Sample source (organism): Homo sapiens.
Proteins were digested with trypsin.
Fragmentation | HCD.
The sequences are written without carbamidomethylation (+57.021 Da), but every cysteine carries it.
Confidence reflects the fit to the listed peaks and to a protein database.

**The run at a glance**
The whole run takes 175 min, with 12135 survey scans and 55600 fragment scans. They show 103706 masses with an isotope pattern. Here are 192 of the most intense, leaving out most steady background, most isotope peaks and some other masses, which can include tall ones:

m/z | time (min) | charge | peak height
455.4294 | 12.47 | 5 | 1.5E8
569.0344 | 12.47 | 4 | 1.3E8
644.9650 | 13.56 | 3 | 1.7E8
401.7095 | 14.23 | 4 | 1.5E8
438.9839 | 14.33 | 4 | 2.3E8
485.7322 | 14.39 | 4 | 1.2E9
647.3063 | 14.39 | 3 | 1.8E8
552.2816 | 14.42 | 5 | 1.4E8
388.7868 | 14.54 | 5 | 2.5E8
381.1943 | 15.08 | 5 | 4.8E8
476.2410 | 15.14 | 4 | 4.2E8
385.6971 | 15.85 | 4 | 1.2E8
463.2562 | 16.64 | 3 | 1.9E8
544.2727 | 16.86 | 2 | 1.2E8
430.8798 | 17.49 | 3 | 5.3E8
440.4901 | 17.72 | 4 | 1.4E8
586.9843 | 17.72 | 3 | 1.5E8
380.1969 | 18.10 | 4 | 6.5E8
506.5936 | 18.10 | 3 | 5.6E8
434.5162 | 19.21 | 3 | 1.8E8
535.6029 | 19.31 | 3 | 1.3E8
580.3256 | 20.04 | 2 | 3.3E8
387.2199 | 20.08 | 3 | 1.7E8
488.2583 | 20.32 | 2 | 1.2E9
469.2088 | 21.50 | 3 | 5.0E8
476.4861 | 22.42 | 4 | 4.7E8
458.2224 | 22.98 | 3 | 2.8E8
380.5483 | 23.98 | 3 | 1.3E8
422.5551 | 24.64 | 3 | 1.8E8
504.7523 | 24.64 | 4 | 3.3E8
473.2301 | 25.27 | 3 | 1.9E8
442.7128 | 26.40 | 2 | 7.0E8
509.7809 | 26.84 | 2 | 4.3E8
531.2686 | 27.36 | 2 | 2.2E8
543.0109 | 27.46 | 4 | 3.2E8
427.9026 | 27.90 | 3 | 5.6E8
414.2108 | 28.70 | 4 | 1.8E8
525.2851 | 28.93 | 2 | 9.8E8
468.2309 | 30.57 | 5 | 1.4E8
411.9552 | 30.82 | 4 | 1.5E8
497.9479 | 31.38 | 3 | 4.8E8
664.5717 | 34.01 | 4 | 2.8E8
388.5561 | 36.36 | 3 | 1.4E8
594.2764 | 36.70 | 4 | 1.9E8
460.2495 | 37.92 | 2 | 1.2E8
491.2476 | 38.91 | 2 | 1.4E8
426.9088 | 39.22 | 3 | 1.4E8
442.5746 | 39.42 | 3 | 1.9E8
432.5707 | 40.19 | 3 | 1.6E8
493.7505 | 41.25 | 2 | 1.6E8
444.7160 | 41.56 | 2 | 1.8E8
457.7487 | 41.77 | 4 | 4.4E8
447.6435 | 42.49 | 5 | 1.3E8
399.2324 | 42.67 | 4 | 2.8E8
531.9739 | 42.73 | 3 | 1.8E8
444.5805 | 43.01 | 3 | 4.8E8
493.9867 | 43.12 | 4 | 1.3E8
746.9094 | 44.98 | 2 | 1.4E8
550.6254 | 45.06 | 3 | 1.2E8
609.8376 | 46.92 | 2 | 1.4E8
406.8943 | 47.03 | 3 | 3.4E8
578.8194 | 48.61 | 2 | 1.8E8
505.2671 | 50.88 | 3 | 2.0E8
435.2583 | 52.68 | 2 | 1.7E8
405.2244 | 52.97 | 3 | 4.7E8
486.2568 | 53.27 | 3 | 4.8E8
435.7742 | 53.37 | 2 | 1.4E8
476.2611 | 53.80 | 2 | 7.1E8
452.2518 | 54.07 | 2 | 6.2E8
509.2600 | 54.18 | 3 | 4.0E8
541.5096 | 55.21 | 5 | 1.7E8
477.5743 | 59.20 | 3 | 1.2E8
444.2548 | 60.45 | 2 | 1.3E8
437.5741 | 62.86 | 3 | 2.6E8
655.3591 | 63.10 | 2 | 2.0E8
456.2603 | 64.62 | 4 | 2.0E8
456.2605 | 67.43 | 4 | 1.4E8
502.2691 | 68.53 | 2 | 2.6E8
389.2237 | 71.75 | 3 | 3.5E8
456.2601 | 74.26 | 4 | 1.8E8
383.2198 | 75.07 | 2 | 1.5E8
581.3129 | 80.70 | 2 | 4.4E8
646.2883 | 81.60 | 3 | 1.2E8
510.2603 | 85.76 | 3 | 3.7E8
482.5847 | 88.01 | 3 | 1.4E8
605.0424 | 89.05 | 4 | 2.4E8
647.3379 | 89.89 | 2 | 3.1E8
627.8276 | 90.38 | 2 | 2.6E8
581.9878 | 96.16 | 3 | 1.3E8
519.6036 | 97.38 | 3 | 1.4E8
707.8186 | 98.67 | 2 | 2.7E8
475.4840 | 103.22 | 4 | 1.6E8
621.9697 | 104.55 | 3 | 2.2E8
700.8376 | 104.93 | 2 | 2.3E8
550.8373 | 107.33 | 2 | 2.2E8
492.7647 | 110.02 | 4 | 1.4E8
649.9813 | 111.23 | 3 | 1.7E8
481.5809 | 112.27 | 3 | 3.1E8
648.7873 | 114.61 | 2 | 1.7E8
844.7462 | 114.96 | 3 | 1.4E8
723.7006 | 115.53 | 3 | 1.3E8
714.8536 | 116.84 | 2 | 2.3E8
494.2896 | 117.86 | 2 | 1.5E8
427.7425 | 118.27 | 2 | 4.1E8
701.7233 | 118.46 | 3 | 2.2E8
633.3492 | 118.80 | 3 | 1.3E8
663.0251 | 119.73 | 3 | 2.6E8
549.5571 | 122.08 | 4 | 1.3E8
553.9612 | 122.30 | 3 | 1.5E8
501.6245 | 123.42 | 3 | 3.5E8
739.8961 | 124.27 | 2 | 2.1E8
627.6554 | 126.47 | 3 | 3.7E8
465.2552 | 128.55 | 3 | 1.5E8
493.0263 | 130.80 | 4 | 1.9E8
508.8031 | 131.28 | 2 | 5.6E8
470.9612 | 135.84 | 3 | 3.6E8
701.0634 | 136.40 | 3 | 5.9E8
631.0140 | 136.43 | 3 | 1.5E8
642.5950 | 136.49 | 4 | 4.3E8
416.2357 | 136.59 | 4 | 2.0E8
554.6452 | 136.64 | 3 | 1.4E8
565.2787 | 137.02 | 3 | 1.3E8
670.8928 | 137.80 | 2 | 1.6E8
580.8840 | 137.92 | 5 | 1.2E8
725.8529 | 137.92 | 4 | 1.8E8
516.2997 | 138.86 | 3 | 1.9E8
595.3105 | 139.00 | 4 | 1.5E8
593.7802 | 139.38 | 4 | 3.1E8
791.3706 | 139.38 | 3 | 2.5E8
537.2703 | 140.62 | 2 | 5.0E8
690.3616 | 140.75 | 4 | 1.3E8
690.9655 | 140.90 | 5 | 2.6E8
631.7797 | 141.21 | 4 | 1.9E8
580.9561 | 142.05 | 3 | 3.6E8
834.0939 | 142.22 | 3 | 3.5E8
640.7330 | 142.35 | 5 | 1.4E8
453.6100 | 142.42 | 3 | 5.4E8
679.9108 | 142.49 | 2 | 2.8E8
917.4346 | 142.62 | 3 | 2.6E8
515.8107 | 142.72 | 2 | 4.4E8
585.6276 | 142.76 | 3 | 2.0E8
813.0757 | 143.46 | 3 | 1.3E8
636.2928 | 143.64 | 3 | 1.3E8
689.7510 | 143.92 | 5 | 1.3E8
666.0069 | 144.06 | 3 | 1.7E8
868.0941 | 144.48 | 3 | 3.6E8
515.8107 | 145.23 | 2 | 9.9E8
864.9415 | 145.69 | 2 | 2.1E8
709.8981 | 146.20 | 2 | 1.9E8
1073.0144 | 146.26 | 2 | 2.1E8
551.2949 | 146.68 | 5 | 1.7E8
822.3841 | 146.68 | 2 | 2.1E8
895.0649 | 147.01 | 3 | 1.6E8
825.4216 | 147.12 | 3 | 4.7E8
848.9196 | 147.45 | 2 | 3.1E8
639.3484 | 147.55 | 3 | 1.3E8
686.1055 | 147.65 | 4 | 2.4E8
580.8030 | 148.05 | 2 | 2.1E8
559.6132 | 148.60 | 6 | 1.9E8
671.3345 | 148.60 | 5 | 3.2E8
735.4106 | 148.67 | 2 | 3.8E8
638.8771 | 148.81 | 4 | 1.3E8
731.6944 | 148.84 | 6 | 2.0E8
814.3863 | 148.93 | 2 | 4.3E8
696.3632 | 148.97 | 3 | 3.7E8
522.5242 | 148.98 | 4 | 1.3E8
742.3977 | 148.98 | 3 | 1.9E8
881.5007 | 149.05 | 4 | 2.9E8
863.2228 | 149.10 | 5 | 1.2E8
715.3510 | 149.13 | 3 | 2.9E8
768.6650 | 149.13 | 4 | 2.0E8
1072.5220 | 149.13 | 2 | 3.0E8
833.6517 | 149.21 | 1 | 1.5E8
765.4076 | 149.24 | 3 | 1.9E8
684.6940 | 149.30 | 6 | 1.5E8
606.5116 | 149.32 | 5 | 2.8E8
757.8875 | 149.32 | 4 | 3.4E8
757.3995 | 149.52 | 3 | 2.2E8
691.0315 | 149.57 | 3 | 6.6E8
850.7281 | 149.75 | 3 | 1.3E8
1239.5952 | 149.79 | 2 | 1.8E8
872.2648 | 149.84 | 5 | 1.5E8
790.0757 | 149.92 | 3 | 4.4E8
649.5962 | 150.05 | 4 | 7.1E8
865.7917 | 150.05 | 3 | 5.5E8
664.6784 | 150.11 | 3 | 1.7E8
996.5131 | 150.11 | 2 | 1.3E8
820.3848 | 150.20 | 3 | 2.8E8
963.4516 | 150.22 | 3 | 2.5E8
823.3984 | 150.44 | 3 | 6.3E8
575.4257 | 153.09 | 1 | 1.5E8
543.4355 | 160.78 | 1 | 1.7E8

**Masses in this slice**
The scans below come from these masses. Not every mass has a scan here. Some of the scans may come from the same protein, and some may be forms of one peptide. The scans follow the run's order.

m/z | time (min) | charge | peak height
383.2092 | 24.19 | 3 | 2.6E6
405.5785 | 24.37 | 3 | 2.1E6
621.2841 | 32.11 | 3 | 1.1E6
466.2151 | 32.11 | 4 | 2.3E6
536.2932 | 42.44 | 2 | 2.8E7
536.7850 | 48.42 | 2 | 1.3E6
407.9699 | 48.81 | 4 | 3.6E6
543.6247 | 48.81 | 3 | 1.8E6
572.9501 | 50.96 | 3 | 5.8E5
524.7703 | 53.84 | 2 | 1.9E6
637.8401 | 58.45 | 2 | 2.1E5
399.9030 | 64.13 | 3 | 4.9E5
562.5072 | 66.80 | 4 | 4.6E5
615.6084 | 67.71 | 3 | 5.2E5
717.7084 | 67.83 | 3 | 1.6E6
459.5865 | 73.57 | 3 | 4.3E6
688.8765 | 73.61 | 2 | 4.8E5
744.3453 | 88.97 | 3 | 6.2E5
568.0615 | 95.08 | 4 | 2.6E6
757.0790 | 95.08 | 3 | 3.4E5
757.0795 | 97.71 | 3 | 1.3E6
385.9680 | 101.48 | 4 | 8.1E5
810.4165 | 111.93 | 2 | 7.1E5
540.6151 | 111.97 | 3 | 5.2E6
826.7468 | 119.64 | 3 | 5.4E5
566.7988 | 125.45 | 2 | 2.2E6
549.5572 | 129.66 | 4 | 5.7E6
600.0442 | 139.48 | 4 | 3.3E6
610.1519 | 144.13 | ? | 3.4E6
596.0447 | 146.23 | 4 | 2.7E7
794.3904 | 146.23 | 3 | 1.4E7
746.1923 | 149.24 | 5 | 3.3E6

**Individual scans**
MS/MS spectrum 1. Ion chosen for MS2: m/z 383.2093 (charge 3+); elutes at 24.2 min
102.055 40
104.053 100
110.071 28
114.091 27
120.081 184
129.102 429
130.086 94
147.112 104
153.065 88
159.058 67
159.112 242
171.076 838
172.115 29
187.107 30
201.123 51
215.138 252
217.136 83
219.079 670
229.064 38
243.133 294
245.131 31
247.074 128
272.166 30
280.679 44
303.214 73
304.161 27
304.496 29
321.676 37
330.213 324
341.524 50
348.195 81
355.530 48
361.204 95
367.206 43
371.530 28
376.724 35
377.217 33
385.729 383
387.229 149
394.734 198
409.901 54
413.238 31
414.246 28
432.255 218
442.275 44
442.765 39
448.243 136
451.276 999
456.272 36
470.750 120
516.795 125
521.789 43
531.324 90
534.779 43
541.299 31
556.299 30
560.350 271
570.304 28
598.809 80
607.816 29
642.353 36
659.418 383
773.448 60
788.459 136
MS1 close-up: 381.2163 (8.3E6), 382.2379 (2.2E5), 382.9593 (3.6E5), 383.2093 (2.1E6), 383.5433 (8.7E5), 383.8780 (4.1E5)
Labelled peaks: y7++ at 451.28 | a2 at 219.08 | y1-H2O at 129.10 | y6-H2O++ at 385.73 | y5 at 659.42 | y5++ at 330.21 | int. LE at 243.13 | y4 at 560.35 | int. LE-CO at 215.14 | y3 at 432.26 | y6++ at 394.73 | y6 at 788.46 | b2 at 247.07 | y8++ at 516.80 | y1 at 147.11 | immonium M at 104.05 | y1-NH3 at 130.09 | int. ML-CO at 217.14 | y2 at 303.21 | y4++ at 280.68 | y7-H2O++ at 442.28 | immonium E at 102.06 | y7-NH3++ at 442.77 | b2-H2O at 229.06 | int. ML at 245.13 | y4-NH3++ at 272.17 | y3-H2O at 414.25
Potential peptides:
1. DMLEVKERK (0.99)
Source protein: ERC protein 2 (ERC2, O15083)

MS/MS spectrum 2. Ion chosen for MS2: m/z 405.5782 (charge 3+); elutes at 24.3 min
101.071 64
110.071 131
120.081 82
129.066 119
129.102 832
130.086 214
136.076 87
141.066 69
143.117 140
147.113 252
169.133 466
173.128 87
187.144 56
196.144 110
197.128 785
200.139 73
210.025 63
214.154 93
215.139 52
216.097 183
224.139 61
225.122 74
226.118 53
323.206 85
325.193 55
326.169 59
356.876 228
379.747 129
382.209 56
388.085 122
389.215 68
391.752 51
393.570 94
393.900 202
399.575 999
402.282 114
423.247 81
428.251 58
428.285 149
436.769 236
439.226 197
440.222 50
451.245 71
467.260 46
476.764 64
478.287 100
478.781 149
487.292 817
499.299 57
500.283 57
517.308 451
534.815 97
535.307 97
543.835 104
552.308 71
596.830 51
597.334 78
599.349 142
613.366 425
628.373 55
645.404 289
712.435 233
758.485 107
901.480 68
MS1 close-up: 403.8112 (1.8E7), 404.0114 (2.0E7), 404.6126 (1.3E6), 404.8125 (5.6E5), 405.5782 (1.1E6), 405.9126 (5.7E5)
Labelled peaks: p-H2O+++ at 399.58 | y1-H2O at 129.10 | y8++ at 487.29 | int. LT-H2O at 197.13 | y4 at 517.31 | y5 at 645.40 | y1 at 147.11 | y7++ at 436.77 | y1-NH3 at 130.09 | b4-H2O at 439.23 | int. TN at 216.10 | y8-NH3++ at 478.78 | y6++ at 379.75 | y3 at 402.28 | y6 at 758.49 | y9++ at 543.84 | y8-H2O++ at 478.29 | b9++ at 534.82 | a2 at 214.15 | y5++ at 323.21 | b2-NH3 at 225.12 | b5-H2O at 552.31 | b8-NH3++ at 476.76 | a1 at 101.07 | b2-H2O at 224.14 | b3-NH3 at 326.17 | y7-NH3++ at 428.25 | y4-NH3 at 500.28 | y4-H2O at 499.30 | int. LT-CO at 187.14 | y5-NH3 at 628.37 | int. LT at 215.14
Potential peptides:
1. QLTNLKDRVK (0.99)
Source protein: ERC protein 2 (ERC2, O15083)

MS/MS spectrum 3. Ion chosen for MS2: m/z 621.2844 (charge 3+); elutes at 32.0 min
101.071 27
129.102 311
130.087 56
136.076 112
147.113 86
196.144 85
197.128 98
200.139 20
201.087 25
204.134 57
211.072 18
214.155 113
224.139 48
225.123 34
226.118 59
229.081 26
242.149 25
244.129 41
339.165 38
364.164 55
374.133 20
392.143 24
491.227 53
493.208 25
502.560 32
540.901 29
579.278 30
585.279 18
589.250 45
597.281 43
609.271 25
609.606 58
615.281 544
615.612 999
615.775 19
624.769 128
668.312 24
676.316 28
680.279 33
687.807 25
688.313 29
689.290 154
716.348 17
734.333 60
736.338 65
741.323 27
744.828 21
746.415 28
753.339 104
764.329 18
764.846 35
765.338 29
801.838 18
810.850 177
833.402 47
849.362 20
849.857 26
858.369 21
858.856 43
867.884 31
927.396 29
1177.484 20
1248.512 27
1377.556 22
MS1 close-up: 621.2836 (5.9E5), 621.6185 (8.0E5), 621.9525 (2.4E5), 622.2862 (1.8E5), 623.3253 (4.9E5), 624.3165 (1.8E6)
Labelled peaks: p-NH3+++ at 615.61 | p-H2O+++ at 615.28 | y1-H2O at 129.10 | y13++ at 810.85 | y11++ at 689.29 | y10++ at 624.77 | a2 at 214.16 | immonium Y at 136.08 | y12++ at 753.34 | y1 at 147.11 | y2 at 204.13 | y1-NH3 at 130.09 | y3 at 364.16 | b2-H2O at 224.14 | y9++ at 589.25 | b5-NH3 at 597.28 | int. DK at 244.13 | b3-H2O at 339.17 | b2-NH3 at 225.12 | y11-H2O++ at 680.28 | y12+++ at 502.56 | y13+++ at 540.90 | y7 at 927.40 | b11-H2O++ at 676.32 | b12-NH3++ at 741.32 | a1 at 101.07 | b14-NH3++ at 849.86 | b2 at 242.15 | int. EA at 201.09 | y4 at 493.21 | y11 at 1377.56 | b14++ at 858.37 | y12-NH3++ at 744.83 | y9 at 1177.48 | b14-H2O++ at 849.36 | y13-H2O++ at 801.84 | y6 at 764.33
Potential peptides:
1. QLDKEASYYRDECGK (0.99)
Source protein: ERC protein 2 (ERC2, O15083)

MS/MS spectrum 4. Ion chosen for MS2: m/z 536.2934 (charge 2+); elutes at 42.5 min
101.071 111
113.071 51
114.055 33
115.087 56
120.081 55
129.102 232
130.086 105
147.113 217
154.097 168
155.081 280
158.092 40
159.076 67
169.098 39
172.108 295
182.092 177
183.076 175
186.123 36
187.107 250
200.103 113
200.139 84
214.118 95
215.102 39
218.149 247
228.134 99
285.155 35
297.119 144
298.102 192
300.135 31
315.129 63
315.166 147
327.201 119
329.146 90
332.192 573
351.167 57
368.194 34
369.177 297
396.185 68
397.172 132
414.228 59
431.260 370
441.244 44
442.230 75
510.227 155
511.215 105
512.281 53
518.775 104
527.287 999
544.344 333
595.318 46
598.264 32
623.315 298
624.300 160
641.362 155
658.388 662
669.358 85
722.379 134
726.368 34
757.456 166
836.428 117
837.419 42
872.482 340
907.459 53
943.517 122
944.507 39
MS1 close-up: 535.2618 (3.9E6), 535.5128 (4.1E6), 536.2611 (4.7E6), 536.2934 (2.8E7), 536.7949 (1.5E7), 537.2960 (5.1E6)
Labelled peaks: p-H2O++ at 527.29 | y6 at 658.39 | y3 at 332.19 | y4 at 431.26 | y8 at 872.48 | y5 at 544.34 | b6-H2O at 623.32 | a2 at 172.11 | int. DV-CO at 187.11 | y2 at 218.15 | y1-H2O at 129.10 | y1 at 147.11 | b3-NH3 at 298.10 | b2-H2O at 182.09 | b2-NH3 at 183.08 | y7 at 757.46 | b6-NH3 at 624.30 | y6-NH3 at 641.36 | b5-H2O at 510.23 | y3-NH3 at 315.17 | b3-H2O at 297.12 | b7-H2O at 722.38 | b4-NH3 at 397.17 | y9 at 943.52 | int. VNL at 327.20 | b8-H2O at 836.43 | b2 at 200.10 | a1 at 101.07 | y1-NH3 at 130.09 | b5-NH3 at 511.22 | int. NL at 228.13 | int. VN at 214.12 | int. DVN at 329.15 | y2-H2O at 200.14 | int. DVNL at 442.23 | b4-H2O at 396.19 | b3 at 315.13 | b9-H2O at 907.46 | int. NLVN at 441.24 | int. DV at 215.10 | int. VN-CO at 186.12 | int. VNA at 285.16
Potential peptides:
1. QADVNLVNAK (0.99)
Source protein: D-3-phosphoglycerate dehydrogenase (PHGDH, O43175)

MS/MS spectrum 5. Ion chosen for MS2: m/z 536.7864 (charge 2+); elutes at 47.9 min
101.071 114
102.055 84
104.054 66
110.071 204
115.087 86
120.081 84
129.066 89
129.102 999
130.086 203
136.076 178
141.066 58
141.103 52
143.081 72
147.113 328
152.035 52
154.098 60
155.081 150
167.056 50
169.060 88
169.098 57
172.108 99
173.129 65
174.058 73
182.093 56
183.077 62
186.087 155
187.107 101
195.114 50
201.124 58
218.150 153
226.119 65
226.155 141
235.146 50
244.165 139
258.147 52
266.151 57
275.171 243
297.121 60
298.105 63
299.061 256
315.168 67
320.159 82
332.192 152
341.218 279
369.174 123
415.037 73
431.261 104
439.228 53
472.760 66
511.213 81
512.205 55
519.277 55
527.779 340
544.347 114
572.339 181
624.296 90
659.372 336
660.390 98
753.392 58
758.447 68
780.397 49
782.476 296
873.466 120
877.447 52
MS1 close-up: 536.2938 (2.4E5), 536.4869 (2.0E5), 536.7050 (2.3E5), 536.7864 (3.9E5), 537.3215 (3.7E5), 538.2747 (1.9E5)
Compared with scan 4, this peptide measures about 0.99 Da heavier. Recurring here: scan 4's y1, y2, y3, y4 and y5. Moved by the same mass: that scan's y6 to 659.37, y7 to 758.45, y8 to 873.47.
Labelled peaks: y1-H2O at 129.10 | p-H2O++ at 527.78 | y6 at 659.37 | y1 at 147.11 | y1-NH3 at 130.09 | y2 at 218.15 | y3 at 332.19 | y8 at 873.47 | a1 at 101.07 | y5 at 544.35 | y4 at 431.26 | a2 at 172.11 | b6-H2O at 624.30 | b5-H2O at 511.21 | y7 at 758.45 | y3-NH3 at 315.17 | y9++ at 472.76 | b3-NH3 at 298.11 | b2-NH3 at 183.08 | b3-H2O at 297.12 | y2-NH3 at 201.12 | b2-H2O at 182.09
Potential peptides:
1. QADVN[+0.9840]LVNAK (0.99)
Source protein: D-3-phosphoglycerate dehydrogenase (PHGDH, O43175)

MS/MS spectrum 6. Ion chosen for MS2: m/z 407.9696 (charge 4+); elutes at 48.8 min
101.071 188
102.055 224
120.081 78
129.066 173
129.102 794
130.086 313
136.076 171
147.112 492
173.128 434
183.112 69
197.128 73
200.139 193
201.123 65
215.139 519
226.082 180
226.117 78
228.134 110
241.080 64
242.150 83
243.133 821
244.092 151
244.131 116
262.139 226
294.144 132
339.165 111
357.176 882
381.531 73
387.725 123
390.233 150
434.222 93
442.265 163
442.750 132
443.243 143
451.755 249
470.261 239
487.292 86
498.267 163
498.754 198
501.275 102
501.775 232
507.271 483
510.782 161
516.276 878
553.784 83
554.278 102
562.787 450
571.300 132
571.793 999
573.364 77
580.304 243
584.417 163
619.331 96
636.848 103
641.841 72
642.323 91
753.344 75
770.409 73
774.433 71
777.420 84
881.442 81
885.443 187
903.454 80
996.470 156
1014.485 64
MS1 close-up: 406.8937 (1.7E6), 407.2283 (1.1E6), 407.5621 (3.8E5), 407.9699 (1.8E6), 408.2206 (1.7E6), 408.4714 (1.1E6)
Labelled peaks: y9-NH3++ at 571.79 | b3 at 357.18 | y8++ at 516.28 | b2 at 243.13 | y1-H2O at 129.10 | a2 at 215.14 | y1 at 147.11 | y8-H2O++ at 507.27 | y1-NH3 at 130.09 | y7++ at 451.76 | y9++ at 580.30 | b4 at 470.26 | y2 at 262.14 | immonium E at 102.06 | int. NL-CO at 200.14 | immonium Q at 101.07 | int. EN-H2O at 226.08 | a4 at 442.27 | int. EN at 244.09 | y3 at 390.23 | y7-NH3++ at 443.24 | y7-H2O++ at 442.75 | y9-H2O++ at 571.30 | y6++ at 387.73 | y2-H2O at 244.13 | b3-H2O at 339.17 | int. NL at 228.13 | y10++ at 636.85 | int. LQ at 242.15
Potential peptides:
1. IENLQEQLRDKDK (0.99)
Source protein: ERC protein 2 (ERC2, O15083)

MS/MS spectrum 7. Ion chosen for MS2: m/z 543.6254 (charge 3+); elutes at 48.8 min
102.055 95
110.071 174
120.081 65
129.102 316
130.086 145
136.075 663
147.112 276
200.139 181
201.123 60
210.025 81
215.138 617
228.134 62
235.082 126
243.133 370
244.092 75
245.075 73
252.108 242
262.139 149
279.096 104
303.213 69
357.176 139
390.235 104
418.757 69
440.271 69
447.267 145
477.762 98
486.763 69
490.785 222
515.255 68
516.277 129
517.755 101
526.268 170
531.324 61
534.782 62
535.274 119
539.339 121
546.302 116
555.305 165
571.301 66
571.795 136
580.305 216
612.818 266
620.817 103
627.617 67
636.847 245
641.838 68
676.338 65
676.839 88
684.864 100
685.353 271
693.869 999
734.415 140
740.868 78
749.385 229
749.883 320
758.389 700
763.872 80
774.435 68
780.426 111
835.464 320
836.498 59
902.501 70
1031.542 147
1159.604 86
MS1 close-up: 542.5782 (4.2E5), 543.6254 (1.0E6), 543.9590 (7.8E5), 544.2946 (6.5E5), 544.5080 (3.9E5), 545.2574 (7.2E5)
Same neutral mass as scan 6, in a different charge state and at about the same time. The peaks in common include scan 6's b2, b3, y1, y2, y3, y8++, y9++ and y10++.
Labelled peaks: y11++ at 693.87 | y12++ at 758.39 | a2 at 215.14 | b2 at 243.13 | y12-NH3++ at 749.88 | y1-H2O at 129.10 | y1 at 147.11 | y11-NH3++ at 685.35 | y10++ at 636.85 | y12-H2O++ at 749.39 | y9++ at 580.31 | int. NL-CO at 200.14 | y2 at 262.14 | y8 at 1031.54 | y1-NH3 at 130.09 | b3 at 357.18 | y9-NH3++ at 571.80 | y8++ at 516.28 | y3 at 390.24 | y11-H2O++ at 684.86 | immonium E at 102.06 | y9 at 1159.60 | int. EN at 244.09 | y7 at 902.50 | int. RDKD at 515.26 | y9-H2O++ at 571.30 | int. NL at 228.13
Potential peptides:
1. IENLQEQLRDKDK (0.99)
Source protein: ERC protein 2 (ERC2, O15083)

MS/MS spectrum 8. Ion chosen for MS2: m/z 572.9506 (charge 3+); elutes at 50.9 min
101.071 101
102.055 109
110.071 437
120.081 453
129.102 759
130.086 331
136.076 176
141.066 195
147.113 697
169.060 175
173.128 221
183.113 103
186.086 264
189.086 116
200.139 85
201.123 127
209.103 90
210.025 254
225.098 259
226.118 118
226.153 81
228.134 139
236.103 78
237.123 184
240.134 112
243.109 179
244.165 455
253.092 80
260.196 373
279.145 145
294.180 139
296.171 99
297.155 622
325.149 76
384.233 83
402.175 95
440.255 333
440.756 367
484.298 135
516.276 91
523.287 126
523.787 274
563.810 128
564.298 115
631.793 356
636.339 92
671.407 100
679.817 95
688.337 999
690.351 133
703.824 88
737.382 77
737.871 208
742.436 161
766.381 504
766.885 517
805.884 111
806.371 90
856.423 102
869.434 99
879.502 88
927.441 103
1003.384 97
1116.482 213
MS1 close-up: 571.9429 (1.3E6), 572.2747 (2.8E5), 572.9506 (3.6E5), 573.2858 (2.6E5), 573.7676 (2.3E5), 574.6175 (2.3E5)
Labelled peaks: y11++ at 688.34 | y1-H2O at 129.10 | y1 at 147.11 | y13++ 13C at 766.89 | y13++ at 766.38 | y2 at 260.20 | y10++ at 631.79 | y1-NH3 at 130.09 | b2 at 186.09 | b3-H2O at 225.10 | y12++ at 737.87 | b3 at 243.11 | b2-NH3 at 169.06 | immonium E at 102.06 | b4-NH3 at 325.15
Potential peptides:
1. ANGVLNTEDREEEIK (0.90)
Source protein: ERC protein 2 (ERC2, O15083)

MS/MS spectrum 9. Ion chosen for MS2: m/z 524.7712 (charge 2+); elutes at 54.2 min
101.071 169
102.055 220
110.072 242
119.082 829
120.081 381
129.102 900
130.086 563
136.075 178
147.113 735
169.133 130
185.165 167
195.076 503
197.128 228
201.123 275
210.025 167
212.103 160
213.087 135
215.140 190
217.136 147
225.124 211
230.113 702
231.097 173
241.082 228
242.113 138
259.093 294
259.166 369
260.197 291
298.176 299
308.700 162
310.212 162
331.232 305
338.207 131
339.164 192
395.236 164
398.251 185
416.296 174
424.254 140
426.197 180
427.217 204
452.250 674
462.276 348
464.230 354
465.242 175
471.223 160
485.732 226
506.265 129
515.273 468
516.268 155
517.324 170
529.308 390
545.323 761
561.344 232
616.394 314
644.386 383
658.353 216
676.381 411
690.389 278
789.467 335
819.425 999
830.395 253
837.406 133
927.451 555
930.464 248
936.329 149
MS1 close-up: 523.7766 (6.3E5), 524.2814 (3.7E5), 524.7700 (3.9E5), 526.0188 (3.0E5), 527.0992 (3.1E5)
Labelled peaks: y7 at 819.43 | y1-H2O at 129.10 | y1 at 147.11 | b2 at 230.11 | y1-NH3 at 130.09 | y4 at 462.28 | y3 at 331.23 | y2 at 260.20 | y6 at 690.39 | y8-NH3 at 930.46 | y5 at 561.34 | immonium E at 102.06 | y8-H2O++ at 465.24 | immonium Q at 101.07 | b2-H2O at 212.10 | b2-NH3 at 213.09
Potential peptides:
1. TQEEVMALK (0.99)
Source protein: ERC protein 2 (ERC2, O15083)

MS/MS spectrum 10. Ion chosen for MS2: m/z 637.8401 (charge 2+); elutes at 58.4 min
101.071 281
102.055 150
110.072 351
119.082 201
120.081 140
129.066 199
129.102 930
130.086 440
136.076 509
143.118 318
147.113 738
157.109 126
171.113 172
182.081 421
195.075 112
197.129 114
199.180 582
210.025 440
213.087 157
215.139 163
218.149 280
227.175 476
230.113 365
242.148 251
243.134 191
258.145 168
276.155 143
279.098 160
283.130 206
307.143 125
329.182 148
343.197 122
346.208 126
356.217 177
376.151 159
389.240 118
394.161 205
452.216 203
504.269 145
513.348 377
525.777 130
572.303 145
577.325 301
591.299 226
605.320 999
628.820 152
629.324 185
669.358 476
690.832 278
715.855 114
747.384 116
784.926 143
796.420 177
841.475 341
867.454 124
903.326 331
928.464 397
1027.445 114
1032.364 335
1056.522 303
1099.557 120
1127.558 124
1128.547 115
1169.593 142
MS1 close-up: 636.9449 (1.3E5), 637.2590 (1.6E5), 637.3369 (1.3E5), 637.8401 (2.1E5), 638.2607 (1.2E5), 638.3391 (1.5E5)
Labelled peaks: b4 at 605.32 | y1-H2O at 129.10 | y1 at 147.11 | immonium Y at 136.08 | y6 at 669.36 | y1-NH3 at 130.09 | b7 at 928.46 | b8 at 1056.52 | a4 at 577.33 | immonium Q at 101.07 | y2 at 218.15 | int. PPEQ at 452.22 | p-NH3++ 13C at 629.32 | p-NH3++ at 628.82 | immonium E at 102.06 | y3-NH3 at 329.18 | y5 at 572.30 | y3 at 346.21 | b9 at 1127.56 | y9-H2O at 1099.56
Potential peptides:
1. RWYVPPEQAK picked at isotope +1 (0.80)

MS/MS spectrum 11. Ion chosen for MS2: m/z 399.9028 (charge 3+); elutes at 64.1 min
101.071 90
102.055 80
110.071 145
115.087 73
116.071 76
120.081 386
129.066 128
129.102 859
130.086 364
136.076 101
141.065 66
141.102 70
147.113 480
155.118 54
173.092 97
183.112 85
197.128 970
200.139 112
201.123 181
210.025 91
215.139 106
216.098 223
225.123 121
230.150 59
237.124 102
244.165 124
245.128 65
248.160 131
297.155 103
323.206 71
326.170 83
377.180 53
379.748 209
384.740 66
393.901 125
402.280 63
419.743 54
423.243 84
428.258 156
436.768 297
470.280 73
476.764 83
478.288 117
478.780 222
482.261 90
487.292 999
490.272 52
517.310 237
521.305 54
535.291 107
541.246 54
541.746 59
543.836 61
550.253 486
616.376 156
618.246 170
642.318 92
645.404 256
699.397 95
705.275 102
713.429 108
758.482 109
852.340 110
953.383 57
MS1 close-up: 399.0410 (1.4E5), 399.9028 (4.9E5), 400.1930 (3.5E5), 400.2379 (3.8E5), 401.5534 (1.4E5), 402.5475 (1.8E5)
Compared with scan 2, the neutral mass is about 17.03 Da lighter. The peaks in common include that scan's y4, y5, y5++, y6, y6++, y7++, y8++ and y9++.
Labelled peaks: y8++ at 487.29 | a2 at 197.13 | y1-H2O at 129.10 | y1 at 147.11 | y1-NH3 at 130.09 | y7++ at 436.77 | y5 at 645.40 | y4 at 517.31 | int. TN at 216.10 | y8-NH3++ at 478.78 | y6++ at 379.75 | y7-NH3++ at 428.26 | p-H2O+++ at 393.90 | b2 at 225.12 | y8-H2O++ at 478.29 | y6 at 758.48 | b5-H2O at 535.29 | int. LT at 215.14 | immonium Q at 101.07 | b3 at 326.17 | b8++ at 476.76 | y5++ at 323.21 | y3 at 402.28 | y9++ at 543.84
Potential peptides:
1. [-17.0265]-QLTNLKDRVK (0.99)
Source protein: ERC protein 2 (ERC2, O15083)

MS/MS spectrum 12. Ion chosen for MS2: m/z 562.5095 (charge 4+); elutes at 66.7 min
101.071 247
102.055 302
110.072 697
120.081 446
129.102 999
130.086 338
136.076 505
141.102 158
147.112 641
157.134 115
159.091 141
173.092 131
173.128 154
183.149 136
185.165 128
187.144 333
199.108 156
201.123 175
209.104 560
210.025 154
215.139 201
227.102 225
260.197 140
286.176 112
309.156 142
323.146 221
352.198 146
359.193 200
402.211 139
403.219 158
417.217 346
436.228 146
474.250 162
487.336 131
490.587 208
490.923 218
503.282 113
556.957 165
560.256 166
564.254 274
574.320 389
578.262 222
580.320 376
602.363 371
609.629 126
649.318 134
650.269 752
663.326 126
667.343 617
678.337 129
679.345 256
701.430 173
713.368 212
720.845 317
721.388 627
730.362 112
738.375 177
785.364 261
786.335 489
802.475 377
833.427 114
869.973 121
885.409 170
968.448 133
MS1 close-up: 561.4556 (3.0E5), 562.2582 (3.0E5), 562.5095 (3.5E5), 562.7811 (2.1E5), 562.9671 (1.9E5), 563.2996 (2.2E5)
Labelled peaks: y1-H2O at 129.10 | b11++ at 650.27 | immonium H at 110.07 | y1 at 147.11 | y6 at 721.39 | b2 at 209.10 | immonium F at 120.08 | y5 at 574.32 | y1-NH3 at 130.09 | immonium E at 102.06 | immonium Q at 101.07 | b3 at 323.15 | y8++ at 474.25 | b4 at 436.23 | y2 at 260.20 | y4 at 503.28
Potential peptides:
1. AHNIEDDSRM[+15.9949]NPEFADQIK picked at isotope +1 (0.98)
Source protein: ERC protein 2 (ERC2, O15083)

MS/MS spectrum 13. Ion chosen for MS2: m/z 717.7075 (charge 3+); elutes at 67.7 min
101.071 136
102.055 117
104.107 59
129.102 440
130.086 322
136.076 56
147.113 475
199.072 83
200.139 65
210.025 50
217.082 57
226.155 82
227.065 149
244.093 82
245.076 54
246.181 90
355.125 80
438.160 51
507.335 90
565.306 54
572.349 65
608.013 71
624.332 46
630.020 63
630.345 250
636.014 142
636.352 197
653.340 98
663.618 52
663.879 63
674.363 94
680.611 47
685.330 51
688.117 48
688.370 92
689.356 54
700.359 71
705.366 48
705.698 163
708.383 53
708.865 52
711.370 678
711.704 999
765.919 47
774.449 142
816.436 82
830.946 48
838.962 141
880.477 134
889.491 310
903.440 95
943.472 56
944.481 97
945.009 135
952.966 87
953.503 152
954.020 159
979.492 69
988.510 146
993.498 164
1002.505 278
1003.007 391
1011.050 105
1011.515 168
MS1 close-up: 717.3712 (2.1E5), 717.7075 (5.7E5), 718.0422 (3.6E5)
Labelled peaks: p-NH3+++ at 711.70 | p-H2O+++ at 711.37 | y1 at 147.11 | y1-H2O at 129.10 | b16++ 13C at 1003.01 | y1-NH3 at 130.09 | y14++ at 889.49 | b16++ at 1002.51 | y15+++ 13C at 636.35 | b16-H2O++ at 993.50 | y15++ at 953.50 | b2-H2O at 227.07 | y12++ at 774.45 | y15+++ at 636.01 | y13++ at 838.96 | immonium Q at 101.07 | y15-NH3++ at 945.01 | y14-H2O++ at 880.48 | a1 at 102.06 | y16++ at 1011.05 | y2 at 246.18 | y8++ at 507.34 | b15++ at 952.97 | int. DQ at 244.09 | b3-H2O at 355.13 | a2 at 217.08 | immonium Y at 136.08 | b2 at 245.08 | y12-NH3++ at 765.92
Potential peptides:
1. EDQTEYLEEQRIKEIVK picked at isotope +1 (0.99)
Source protein: Heat shock protein HSP 90-alpha A2 (HSP90AA2P, Q14568)

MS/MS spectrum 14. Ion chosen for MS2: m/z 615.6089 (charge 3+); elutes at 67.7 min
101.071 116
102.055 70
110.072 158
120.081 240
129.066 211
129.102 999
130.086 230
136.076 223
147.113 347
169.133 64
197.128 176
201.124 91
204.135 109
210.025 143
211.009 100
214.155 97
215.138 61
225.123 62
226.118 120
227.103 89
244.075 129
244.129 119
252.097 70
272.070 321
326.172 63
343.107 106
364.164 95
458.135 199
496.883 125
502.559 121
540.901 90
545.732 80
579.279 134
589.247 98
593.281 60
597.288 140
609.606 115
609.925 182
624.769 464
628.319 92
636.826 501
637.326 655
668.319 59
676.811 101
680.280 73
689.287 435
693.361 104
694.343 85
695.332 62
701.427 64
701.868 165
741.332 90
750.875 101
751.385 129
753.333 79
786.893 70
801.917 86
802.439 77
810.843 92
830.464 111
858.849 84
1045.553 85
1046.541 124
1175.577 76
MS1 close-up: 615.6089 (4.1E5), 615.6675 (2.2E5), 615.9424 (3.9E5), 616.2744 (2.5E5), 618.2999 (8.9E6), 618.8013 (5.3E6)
Relative to scan 3, this peptide measures about 17.03 Da lighter. Shared peaks include that scan's y3, y9++, y10++, y11++, y12++, y12+++, y13++ and y13+++. Shifted by that mass: that scan's b2 to 225.12.
Labelled peaks: y1-H2O at 129.10 | y10++ at 624.77 | y11++ at 689.29 | y1 at 147.11 | y1-NH3 at 130.09 | immonium Y at 136.08 | p-NH3+++ at 609.93 | a2 at 197.13 | b5 at 597.29 | b5-H2O at 579.28 | y12+++ at 502.56 | immonium Q at 101.07 | p-H2O+++ at 609.61 | y2 at 204.14 | b11++ at 676.81 | y9++ at 589.25 | y3 at 364.16 | y13++ at 810.84 | b12++ at 741.33 | y13+++ at 540.90 | y8++ at 545.73 | y12++ at 753.33 | y11-H2O++ at 680.28 | immonium E at 102.06 | b2 at 225.12 | b6 at 668.32
Potential peptides:
1. [-17.0265]-QLDKEASYYRDECGK (0.99)
Source protein: ERC protein 2 (ERC2, O15083)

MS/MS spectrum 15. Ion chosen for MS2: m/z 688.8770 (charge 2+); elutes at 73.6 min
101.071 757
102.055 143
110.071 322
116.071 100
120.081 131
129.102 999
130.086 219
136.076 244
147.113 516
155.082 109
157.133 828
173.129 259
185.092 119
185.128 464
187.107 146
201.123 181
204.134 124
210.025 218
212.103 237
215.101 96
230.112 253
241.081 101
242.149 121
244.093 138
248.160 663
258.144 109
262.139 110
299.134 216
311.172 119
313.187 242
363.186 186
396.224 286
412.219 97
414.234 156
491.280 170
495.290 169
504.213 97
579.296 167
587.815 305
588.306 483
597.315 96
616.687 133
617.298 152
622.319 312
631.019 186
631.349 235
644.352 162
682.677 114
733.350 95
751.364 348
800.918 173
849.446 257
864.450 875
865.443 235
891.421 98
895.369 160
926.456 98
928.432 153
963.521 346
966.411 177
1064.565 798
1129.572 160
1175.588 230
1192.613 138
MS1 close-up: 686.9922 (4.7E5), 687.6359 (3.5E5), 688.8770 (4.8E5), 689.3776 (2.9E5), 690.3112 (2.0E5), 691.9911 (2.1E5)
Labelled peaks: y1-H2O at 129.10 | y7 at 864.45 | a2 at 157.13 | y9 at 1064.57 | immonium Q at 101.07 | y2 at 248.16 | y1 at 147.11 | y10-NH3++ at 588.31 | b2 at 185.13 | y6 at 751.36 | y8 at 963.52 | y5 at 622.32 | y10-H2O++ at 587.82 | b4-H2O at 396.22 | int. TV-CO at 173.13 | int. QT at 230.11 | b3 at 313.19 | int. QT-H2O at 212.10 | y10-NH3 at 1175.59 | y1-NH3 at 130.09 | y3 at 363.19 | int. TV at 201.12 | y4 at 491.28 | b5-H2O at 495.29 | y11-H2O++ at 644.35 | b4 at 414.23 | immonium E at 102.06 | y10 at 1192.61 | int. LQ at 242.15 | int. EMKD at 504.21 | y6-H2O at 733.35
Potential peptides:
1. ALQTVIEMKDTK (0.99)
Source protein: ERC protein 2 (ERC2, O15083)

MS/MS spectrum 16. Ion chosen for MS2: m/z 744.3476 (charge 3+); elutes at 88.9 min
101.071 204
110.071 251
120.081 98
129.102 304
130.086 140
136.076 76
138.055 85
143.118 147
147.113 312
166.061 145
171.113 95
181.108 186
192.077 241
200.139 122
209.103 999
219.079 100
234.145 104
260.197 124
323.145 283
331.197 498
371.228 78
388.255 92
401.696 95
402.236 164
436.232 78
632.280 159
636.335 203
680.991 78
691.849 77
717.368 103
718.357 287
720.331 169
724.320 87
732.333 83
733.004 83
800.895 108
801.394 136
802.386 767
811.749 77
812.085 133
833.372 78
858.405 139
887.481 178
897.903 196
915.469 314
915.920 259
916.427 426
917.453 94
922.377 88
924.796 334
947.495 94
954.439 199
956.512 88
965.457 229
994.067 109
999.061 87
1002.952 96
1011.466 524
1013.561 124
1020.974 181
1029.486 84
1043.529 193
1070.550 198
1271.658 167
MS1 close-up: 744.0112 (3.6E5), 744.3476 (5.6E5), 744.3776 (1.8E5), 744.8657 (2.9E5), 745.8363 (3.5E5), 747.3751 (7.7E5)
Labelled peaks: b2 at 209.10 | y17++ at 1011.47 | y1 at 147.11 | y1-H2O at 129.10 | y12++ at 718.36 | b3 at 323.15 | immonium H at 110.07 | immonium Q at 101.07 | y16++ at 954.44 | y15++ at 897.90 | y9-H2O at 1043.53 | a2 at 181.11 | y18+++ at 720.33 | y1-NH3 at 130.09 | y2 at 260.20 | immonium F at 120.08 | y17-NH3++ at 1002.95 | y8 at 947.50 | y3 at 388.26 | b4 at 436.23 | y3-NH3 at 371.23 | y14++ at 833.37
Potential peptides:
1. AHNIEDDSRMNPEFADQIK picked at isotope +1 (0.99)
Source protein: ERC protein 2 (ERC2, O15083)

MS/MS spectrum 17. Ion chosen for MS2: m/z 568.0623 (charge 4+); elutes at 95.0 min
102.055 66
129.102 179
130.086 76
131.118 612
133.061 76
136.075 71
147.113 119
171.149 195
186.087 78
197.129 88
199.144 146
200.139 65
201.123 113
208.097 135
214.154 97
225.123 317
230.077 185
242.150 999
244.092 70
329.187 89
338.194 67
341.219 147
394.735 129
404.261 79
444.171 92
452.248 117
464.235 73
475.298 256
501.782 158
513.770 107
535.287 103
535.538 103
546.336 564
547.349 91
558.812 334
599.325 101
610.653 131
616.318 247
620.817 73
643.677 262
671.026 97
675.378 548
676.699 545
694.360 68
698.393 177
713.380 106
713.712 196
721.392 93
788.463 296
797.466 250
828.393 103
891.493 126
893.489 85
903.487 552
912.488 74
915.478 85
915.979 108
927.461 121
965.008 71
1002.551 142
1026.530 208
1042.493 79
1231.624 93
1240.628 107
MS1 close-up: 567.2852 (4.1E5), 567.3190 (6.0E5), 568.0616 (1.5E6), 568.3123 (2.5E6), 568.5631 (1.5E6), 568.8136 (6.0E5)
Labelled peaks: b2 at 242.15 | y5 at 546.34 | y8 at 903.49 | y6 at 675.38 | y20+++ at 676.70 | b2-NH3 at 225.12 | y7 at 788.46 | y19+++ at 643.68 | y4 at 475.30 | y11++ at 616.32 | int. VV-CO at 171.15 | int. DN at 230.08 | y1-H2O at 129.10 | y9++ at 501.78 | b3 at 341.22 | int. VV at 199.14 | y9 at 1002.55 | y18+++ at 610.65 | y7++ at 394.74 | y1 at 147.11 | y8++ at 452.25 | y18++ 13C at 915.98 | a2 at 214.15 | y11 at 1231.62 | int. DNVD at 444.17 | y6-H2O++ at 329.19 | y18++ at 915.48 | y3 at 404.26 | y1-NH3 at 130.09 | y19++ at 965.01 | y13++ at 694.36 | y6++ at 338.19 | immonium E at 102.06
Potential peptides:
1. LQVVGRAGTGVDNVDLEAATRK (0.99)
Source protein: D-3-phosphoglycerate dehydrogenase (PHGDH, O43175)

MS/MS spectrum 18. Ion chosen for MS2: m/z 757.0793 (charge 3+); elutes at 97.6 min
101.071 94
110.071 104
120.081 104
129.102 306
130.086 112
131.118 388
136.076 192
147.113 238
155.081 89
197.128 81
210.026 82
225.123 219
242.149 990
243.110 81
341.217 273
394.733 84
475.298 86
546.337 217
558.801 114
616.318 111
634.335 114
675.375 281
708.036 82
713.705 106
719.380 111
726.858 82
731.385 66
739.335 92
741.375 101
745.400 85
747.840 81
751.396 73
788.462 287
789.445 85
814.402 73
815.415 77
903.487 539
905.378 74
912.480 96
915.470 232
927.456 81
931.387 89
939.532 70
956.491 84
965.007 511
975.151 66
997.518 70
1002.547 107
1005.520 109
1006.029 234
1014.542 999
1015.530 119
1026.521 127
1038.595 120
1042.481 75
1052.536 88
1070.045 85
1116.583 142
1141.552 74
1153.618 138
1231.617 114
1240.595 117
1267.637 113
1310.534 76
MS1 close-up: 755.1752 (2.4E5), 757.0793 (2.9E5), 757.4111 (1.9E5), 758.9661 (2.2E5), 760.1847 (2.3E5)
The same neutral mass as scan 17, in a different charge state, but 3 min later. Shared peaks include that scan's y7, y7++, y8, y9, y11, y11++, y18++ and y19++.
Labelled peaks: y20++ at 1014.54 | b2 at 242.15 | y8 at 903.49 | y19++ at 965.01 | y1-H2O at 129.10 | y7 at 788.46 | y6 at 675.38 | b3 at 341.22 | y1 at 147.11 | y20-NH3++ at 1006.03 | y18++ at 915.47 | b2-NH3 at 225.12 | y5 at 546.34 | y10 at 1116.58 | b12 at 1153.62 | b11 at 1038.60 | b13++ at 634.34 | y10++ at 558.80 | y11 at 1231.62 | y1-NH3 at 130.09 | y21+++ at 719.38 | y11++ at 616.32 | y20-H2O++ at 1005.52 | y9 at 1002.55 | b15++ at 741.38 | immonium Q at 101.07 | y4 at 475.30 | y21-NH3++ at 1070.05 | y19-NH3++ at 956.49 | y7++ at 394.73 | p-NH3+++ at 751.40 | b10 at 939.53
Potential peptides:
1. LQVVGRAGTGVDNVDLEAATRK (0.99)
Source protein: D-3-phosphoglycerate dehydrogenase (PHGDH, O43175)

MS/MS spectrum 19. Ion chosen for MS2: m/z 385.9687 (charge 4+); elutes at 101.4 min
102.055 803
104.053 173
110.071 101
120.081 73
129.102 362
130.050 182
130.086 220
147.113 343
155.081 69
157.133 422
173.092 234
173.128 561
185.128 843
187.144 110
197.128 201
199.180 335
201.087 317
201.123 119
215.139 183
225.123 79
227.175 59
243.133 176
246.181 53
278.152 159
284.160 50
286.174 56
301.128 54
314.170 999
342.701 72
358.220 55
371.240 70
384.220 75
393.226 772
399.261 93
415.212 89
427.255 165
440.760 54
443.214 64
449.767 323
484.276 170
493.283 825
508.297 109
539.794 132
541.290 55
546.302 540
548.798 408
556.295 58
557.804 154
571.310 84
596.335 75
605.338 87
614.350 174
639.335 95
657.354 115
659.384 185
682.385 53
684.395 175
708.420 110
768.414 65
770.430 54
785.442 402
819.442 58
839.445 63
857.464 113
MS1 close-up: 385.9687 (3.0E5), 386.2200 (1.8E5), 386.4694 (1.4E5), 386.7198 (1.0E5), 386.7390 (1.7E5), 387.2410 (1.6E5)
Labelled peaks: b3 at 314.17 | b2 at 185.13 | y8++ at 493.28 | immonium E at 102.06 | y6++ at 393.23 | int. SL-CO at 173.13 | a2 at 157.13 | y9-H2O++ at 548.80 | y6 at 785.44 | y1-H2O at 129.10 | y1 at 147.11 | y7++ at 449.77 | int. AE at 201.09 | int. AE-CO at 173.09 | y1-NH3 at 130.09 | int. LT-H2O at 197.13 | int. LT at 215.14 | int. EL at 243.13 | y5 at 684.40 | y10++ at 614.35 | immonium M at 104.05 | y8-H2O++ at 484.28 | b4 at 427.26 | y2 at 278.15 | y9++ at 557.80 | int. SL at 201.12 | b8 at 857.46 | int. LT-CO at 187.14 | int. TLRH at 508.30 | immonium H at 110.07 | a4 at 399.26 | y3 at 415.21 | y10-H2O++ at 605.34 | y4 at 571.31 | int. EL-H2O at 225.12 | y6-H2O++ at 384.22 | y5++ at 342.70 | int. TLR at 371.24 | y6-NH3 at 768.41 | int. AELE at 443.21 | b8-H2O at 839.45 | b5 at 556.30 | a3 at 286.17 | y7-H2O++ at 440.76
Potential peptides:
1. IAELESLTLRHMK (0.99)
Source protein: ERC protein 2 (ERC2, O15083)

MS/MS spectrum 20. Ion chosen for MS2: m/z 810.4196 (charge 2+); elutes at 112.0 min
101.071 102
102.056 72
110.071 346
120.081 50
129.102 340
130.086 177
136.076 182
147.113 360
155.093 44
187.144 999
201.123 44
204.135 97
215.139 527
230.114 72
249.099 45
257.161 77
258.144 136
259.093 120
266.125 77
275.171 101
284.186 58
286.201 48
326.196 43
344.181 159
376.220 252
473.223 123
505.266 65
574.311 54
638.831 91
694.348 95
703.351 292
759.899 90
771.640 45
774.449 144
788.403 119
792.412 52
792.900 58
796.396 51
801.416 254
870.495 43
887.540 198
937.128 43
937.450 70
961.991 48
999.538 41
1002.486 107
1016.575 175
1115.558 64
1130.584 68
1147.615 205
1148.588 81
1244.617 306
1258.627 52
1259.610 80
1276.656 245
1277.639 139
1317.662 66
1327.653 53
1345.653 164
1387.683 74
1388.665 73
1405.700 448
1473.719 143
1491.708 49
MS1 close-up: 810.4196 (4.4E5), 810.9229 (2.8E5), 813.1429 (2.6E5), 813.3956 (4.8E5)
Labelled peaks: a2 at 187.14 | b2 at 215.14 | y11 at 1405.70 | y1 at 147.11 | y1-H2O at 129.10 | b10 at 1244.62 | y11++ at 703.35 | p-H2O++ at 801.42 | y3 at 376.22 | y10 at 1276.66 | y9 at 1147.62 | y7 at 887.54 | y1-NH3 at 130.09 | y8 at 1016.58 | b11 at 1345.65 | b3 at 344.18 | y6 at 774.45 | b12 at 1473.72 | y2-NH3 at 258.14 | b4 at 473.22 | int. EE at 259.09 | b8 at 1002.49 | immonium Q at 101.07 | y2 at 275.17 | y11-H2O++ at 694.35 | y10++ at 638.83 | y12++ at 759.90 | y2-H2O at 257.16 | y11-H2O at 1387.68 | y11-NH3 at 1388.67 | int. TQ at 230.11 | immonium E at 102.06 | y9-NH3 at 1130.58 | a11 at 1317.66 | y4 at 505.27 | y9++ at 574.31 | b11-H2O at 1327.65 | y7-NH3 at 870.50 | y8-NH3 at 999.54
Potential peptides:
1. TLEEMELRIETQK (0.99)
Source protein: ERC protein 2 (ERC2, O15083) (or a close relative)

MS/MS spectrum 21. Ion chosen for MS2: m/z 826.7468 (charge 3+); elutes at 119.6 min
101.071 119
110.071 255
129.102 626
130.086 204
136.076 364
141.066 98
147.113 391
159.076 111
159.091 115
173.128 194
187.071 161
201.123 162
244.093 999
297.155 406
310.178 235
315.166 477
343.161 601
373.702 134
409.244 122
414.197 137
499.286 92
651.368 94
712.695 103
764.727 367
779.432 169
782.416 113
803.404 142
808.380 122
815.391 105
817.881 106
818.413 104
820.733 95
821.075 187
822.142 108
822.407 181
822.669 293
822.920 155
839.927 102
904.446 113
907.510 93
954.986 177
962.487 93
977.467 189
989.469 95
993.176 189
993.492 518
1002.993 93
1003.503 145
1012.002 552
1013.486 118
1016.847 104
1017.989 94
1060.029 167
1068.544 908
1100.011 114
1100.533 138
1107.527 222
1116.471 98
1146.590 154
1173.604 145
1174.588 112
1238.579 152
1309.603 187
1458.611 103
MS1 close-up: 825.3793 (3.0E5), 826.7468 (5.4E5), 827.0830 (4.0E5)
Labelled peaks: b3 at 244.09 | y17++ at 1068.54 | y1-H2O at 129.10 | b4 at 343.16 | y16++ at 1012.00 | a4 at 315.17 | y1 at 147.11 | y19+++ at 764.73 | immonium Y at 136.08 | y2 at 310.18 | y1-NH3 at 130.09 | p-NH3+++ at 821.08 | y15++ at 954.99 | y6 at 779.43 | y17-NH3++ at 1060.03 | b2 at 187.07 | y19++ at 1146.59 | y16-NH3++ at 1003.50 | y3 at 409.24 | immonium Q at 101.07 | y14++ at 904.45 | y12++ at 782.42 | a2 at 159.08 | b13 at 1458.61 | y13++ at 839.93 | p-H2O+++ at 820.73 | y5 at 651.37 | y16-H2O++ at 1002.99 | y7 at 907.51 | b17-NH3++ at 962.49 | int. EIKQ at 499.29
Potential peptides:
1. AN[+0.9840]GVLNTEDREEEIKQIEVYK (0.98)
Source protein: ERC protein 2 (ERC2, O15083)

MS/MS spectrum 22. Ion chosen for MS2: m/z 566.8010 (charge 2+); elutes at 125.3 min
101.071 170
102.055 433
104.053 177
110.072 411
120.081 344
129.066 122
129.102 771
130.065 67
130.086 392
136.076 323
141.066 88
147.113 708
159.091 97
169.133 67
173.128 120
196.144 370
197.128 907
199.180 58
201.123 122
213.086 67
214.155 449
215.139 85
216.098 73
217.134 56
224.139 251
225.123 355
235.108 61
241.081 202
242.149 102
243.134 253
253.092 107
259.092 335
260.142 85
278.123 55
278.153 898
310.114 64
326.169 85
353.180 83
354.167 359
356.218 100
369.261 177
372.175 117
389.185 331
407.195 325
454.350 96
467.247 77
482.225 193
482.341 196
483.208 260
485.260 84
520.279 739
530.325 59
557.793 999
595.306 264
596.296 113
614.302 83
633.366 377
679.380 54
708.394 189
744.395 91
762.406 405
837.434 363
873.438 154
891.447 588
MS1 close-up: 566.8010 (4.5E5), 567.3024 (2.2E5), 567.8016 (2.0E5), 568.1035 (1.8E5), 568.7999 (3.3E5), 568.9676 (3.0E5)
Labelled peaks: p-H2O++ at 557.79 | y2 at 278.15 | y1-H2O at 129.10 | y4 at 520.28 | y1 at 147.11 | y7 at 891.45 | a2 at 214.16 | immonium E at 102.06 | y6 at 762.41 | y1-NH3 at 130.09 | y5 at 633.37 | b7-H2O at 837.43 | b3-NH3 at 354.17 | b2-NH3 at 225.12 | int. EE at 259.09 | y3-H2O at 389.19 | y3 at 407.20 | b5-H2O at 595.31 | b4-NH3 at 483.21 | int. LE at 243.13 | b2-H2O at 224.14 | int. EE-H2O at 241.08 | b4-H2O at 482.23 | b6-H2O at 708.39 | immonium M at 104.05 | a1 at 101.07 | y7-H2O at 873.44 | int. LEE at 372.18 | b5-NH3 at 596.30 | b2 at 242.15 | int. EIL at 356.22 | y6-H2O at 744.40 | y2-H2O at 260.14 | int. LE-CO at 215.14 | int. LEEI at 485.26 | b3-H2O at 353.18
Potential peptides:
1. QLEEILEMK (0.99)
Source protein: ERC protein 2 (ERC2, O15083)

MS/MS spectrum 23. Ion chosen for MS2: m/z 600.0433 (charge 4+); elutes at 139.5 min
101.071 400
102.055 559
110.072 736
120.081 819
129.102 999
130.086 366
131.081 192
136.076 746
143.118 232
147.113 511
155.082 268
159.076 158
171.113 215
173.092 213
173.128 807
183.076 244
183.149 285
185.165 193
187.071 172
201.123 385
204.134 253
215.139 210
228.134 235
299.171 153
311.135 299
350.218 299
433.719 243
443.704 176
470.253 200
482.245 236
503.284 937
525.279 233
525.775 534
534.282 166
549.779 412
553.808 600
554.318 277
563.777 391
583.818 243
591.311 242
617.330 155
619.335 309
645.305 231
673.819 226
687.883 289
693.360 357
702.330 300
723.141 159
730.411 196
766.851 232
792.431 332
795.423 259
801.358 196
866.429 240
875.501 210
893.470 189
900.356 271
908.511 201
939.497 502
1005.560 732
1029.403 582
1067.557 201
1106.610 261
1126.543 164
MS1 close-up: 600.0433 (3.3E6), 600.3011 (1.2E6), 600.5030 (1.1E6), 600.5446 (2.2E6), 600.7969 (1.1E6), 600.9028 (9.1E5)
Labelled peaks: y1-H2O at 129.10 | immonium F at 120.08 | b9-H2O at 1029.40 | a1 at 102.06 | y1 at 147.11 | y8 at 939.50 | immonium Q at 101.07 | y1-NH3 at 130.09 | y6 at 693.36 | y7 at 792.43 | y11++ at 619.34 | b3-H2O at 311.14 | b8-H2O at 900.36 | y2 at 204.13 | b2-H2O at 183.08 | y10++ at 583.82 | y9-H2O++ at 525.28 | a2 at 173.09 | y8-CH4SO at 875.50 | y9 at 1067.56 | y8++ at 470.25 | y9++ at 534.28 | int. AVQ at 299.17
Potential peptides:
1. EAQSRCGEEIAVQFVDM[+15.9949]VKGK (0.90)
Source protein: D-3-phosphoglycerate dehydrogenase (PHGDH, O43175)

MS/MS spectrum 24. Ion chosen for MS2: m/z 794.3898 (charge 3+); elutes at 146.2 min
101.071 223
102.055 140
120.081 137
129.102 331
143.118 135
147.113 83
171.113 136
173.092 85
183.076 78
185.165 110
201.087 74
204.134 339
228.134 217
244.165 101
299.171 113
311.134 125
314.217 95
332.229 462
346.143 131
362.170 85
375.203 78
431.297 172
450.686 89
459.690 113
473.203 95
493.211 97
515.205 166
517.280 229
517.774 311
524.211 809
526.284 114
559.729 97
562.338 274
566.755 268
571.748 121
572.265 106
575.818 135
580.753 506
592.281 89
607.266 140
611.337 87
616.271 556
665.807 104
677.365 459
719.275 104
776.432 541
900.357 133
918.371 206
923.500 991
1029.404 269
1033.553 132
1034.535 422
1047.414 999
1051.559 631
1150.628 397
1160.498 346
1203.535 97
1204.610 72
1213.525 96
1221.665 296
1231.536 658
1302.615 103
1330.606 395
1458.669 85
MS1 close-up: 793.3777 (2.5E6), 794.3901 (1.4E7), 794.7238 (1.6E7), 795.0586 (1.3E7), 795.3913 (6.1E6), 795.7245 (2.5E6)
Compared with scan 23, this peptide measures about 16.00 Da lighter. Recurring here: scan 23's y1 and y2. Moved by the same mass, divided by the ion's charge: that scan's y6 to 677.37, y7 to 776.43, y8 to 923.50, y9 to 1051.56, y9++ to 526.28.
Labelled peaks: b9 at 1047.41 | y8 at 923.50 | b9++ at 524.21 | b11 at 1231.54 | y9 at 1051.56 | b11++ at 616.27 | y7 at 776.43 | b10++ at 580.75 | y3 at 332.23 | y6 at 677.37 | y9-NH3 at 1034.54 | y10 at 1150.63 | b12 at 1330.61 | b10 at 1160.50 | y2 at 204.13 | y1-H2O at 129.10 | y9-NH3++ at 517.77 | y11 at 1221.67 | y5 at 562.34 | b9-H2O at 1029.40 | y9-H2O++ at 517.28 | immonium Q at 101.07 | int. VQ at 228.13 | b8 at 918.37 | y4 at 431.30 | b9-H2O++ at 515.21 | b11-H2O++ at 607.27 | a1 at 102.06 | immonium F at 120.08 | int. AV at 171.11 | y10++ at 575.82 | int. AV-CO at 143.12 | b8-H2O at 900.36 | y9-H2O at 1033.55 | int. VDM at 346.14 | b3-H2O at 311.13 | b10-H2O++ at 571.75 | y9++ at 526.28 | b8++ at 459.69 | int. AVQ at 299.17 | b12++ at 665.81 | a12 at 1302.62 | int. FVDM at 493.21 | a11 at 1203.54 | b11-H2O at 1213.53 | y3-H2O at 314.22 | b8-H2O++ at 450.69 | y11++ at 611.34 | int. FVD at 362.17 | a2 at 173.09 | b13 at 1458.67 | y1 at 147.11 | int. VQF at 375.20 | b2-H2O at 183.08 | b2 at 201.09
Potential peptides:
1. EAQSRCGEEIAVQFVDMVKGK (0.99)
Source protein: D-3-phosphoglycerate dehydrogenase (PHGDH, O43175)

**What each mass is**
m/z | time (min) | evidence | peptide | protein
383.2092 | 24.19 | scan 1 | DMLEVKERK | ERC2
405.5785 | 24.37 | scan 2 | QLTNLKDRVK | ERC2
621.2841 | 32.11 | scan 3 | QLDKEASYYRDECGK | ERC2
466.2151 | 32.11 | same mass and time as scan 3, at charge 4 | QLDKEASYYRDECGK | ERC2
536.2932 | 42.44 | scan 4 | QADVNLVNAK | PHGDH
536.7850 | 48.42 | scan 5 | QADVN[+0.9840]LVNAK | PHGDH
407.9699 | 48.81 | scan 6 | IENLQEQLRDKDK | ERC2
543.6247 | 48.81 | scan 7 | IENLQEQLRDKDK | ERC2
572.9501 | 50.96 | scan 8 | ANGVLNTEDREEEIK | ERC2
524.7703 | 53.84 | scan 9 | TQEEVMALK | ERC2
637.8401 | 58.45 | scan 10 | RWYVPPEQAK picked at isotope +1 (uncertain) | -
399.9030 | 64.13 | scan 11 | [-17.0265]-QLTNLKDRVK | ERC2
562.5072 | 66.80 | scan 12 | AHNIEDDSRM[+15.9949]NPEFADQIK picked at isotope +1 | ERC2
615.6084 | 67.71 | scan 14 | [-17.0265]-QLDKEASYYRDECGK | ERC2
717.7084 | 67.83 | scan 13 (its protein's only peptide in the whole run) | EDQTEYLEEQRIKEIVK picked at isotope +1 | HSP90AA2P (rests on one peptide)
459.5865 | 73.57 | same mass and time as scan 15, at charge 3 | ALQTVIEMKDTK | ERC2
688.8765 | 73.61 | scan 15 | ALQTVIEMKDTK | ERC2
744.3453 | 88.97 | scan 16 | AHNIEDDSRMNPEFADQIK picked at isotope +1 | ERC2
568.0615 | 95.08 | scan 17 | LQVVGRAGTGVDNVDLEAATRK | PHGDH
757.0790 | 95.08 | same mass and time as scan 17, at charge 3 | LQVVGRAGTGVDNVDLEAATRK | PHGDH
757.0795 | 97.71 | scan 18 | LQVVGRAGTGVDNVDLEAATRK | PHGDH
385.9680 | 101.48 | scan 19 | IAELESLTLRHMK | ERC2
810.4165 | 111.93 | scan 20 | TLEEMELRIETQK | ERC2 (or a close relative)
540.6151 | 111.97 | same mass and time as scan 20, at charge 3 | TLEEMELRIETQK | ERC2 (or a close relative)
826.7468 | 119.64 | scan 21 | AN[+0.9840]GVLNTEDREEEIKQIEVYK | ERC2
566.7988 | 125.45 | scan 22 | QLEEILEMK | ERC2
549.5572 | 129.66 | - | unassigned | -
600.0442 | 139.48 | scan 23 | EAQSRCGEEIAVQFVDM[+15.9949]VKGK | PHGDH
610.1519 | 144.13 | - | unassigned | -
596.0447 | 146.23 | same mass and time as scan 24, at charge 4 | EAQSRCGEEIAVQFVDMVKGK | PHGDH
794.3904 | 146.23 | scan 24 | EAQSRCGEEIAVQFVDMVKGK | PHGDH
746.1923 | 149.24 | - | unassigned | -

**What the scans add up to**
- Scans 1, 2, 3, 6, 7, 8, 9, 11, 12, 14, 15, 16, 19, 20, 21 and 22: 12 peptides of ERC protein 2 (ERC2, O15083). These scans cover residues 283-295, 375-386, 406-426, 532-540, 548-570, 688-721, 747-759, 847-855 and 883-891 of its 957 residues. 1 of the peptides could also come from a close relative.
- Scans 4, 5, 17, 18, 23 and 24: 3 peptides of D-3-phosphoglycerate dehydrogenase (PHGDH, O43175). These scans cover residues 70-91, 290-310 and 385-394 of its 533 residues.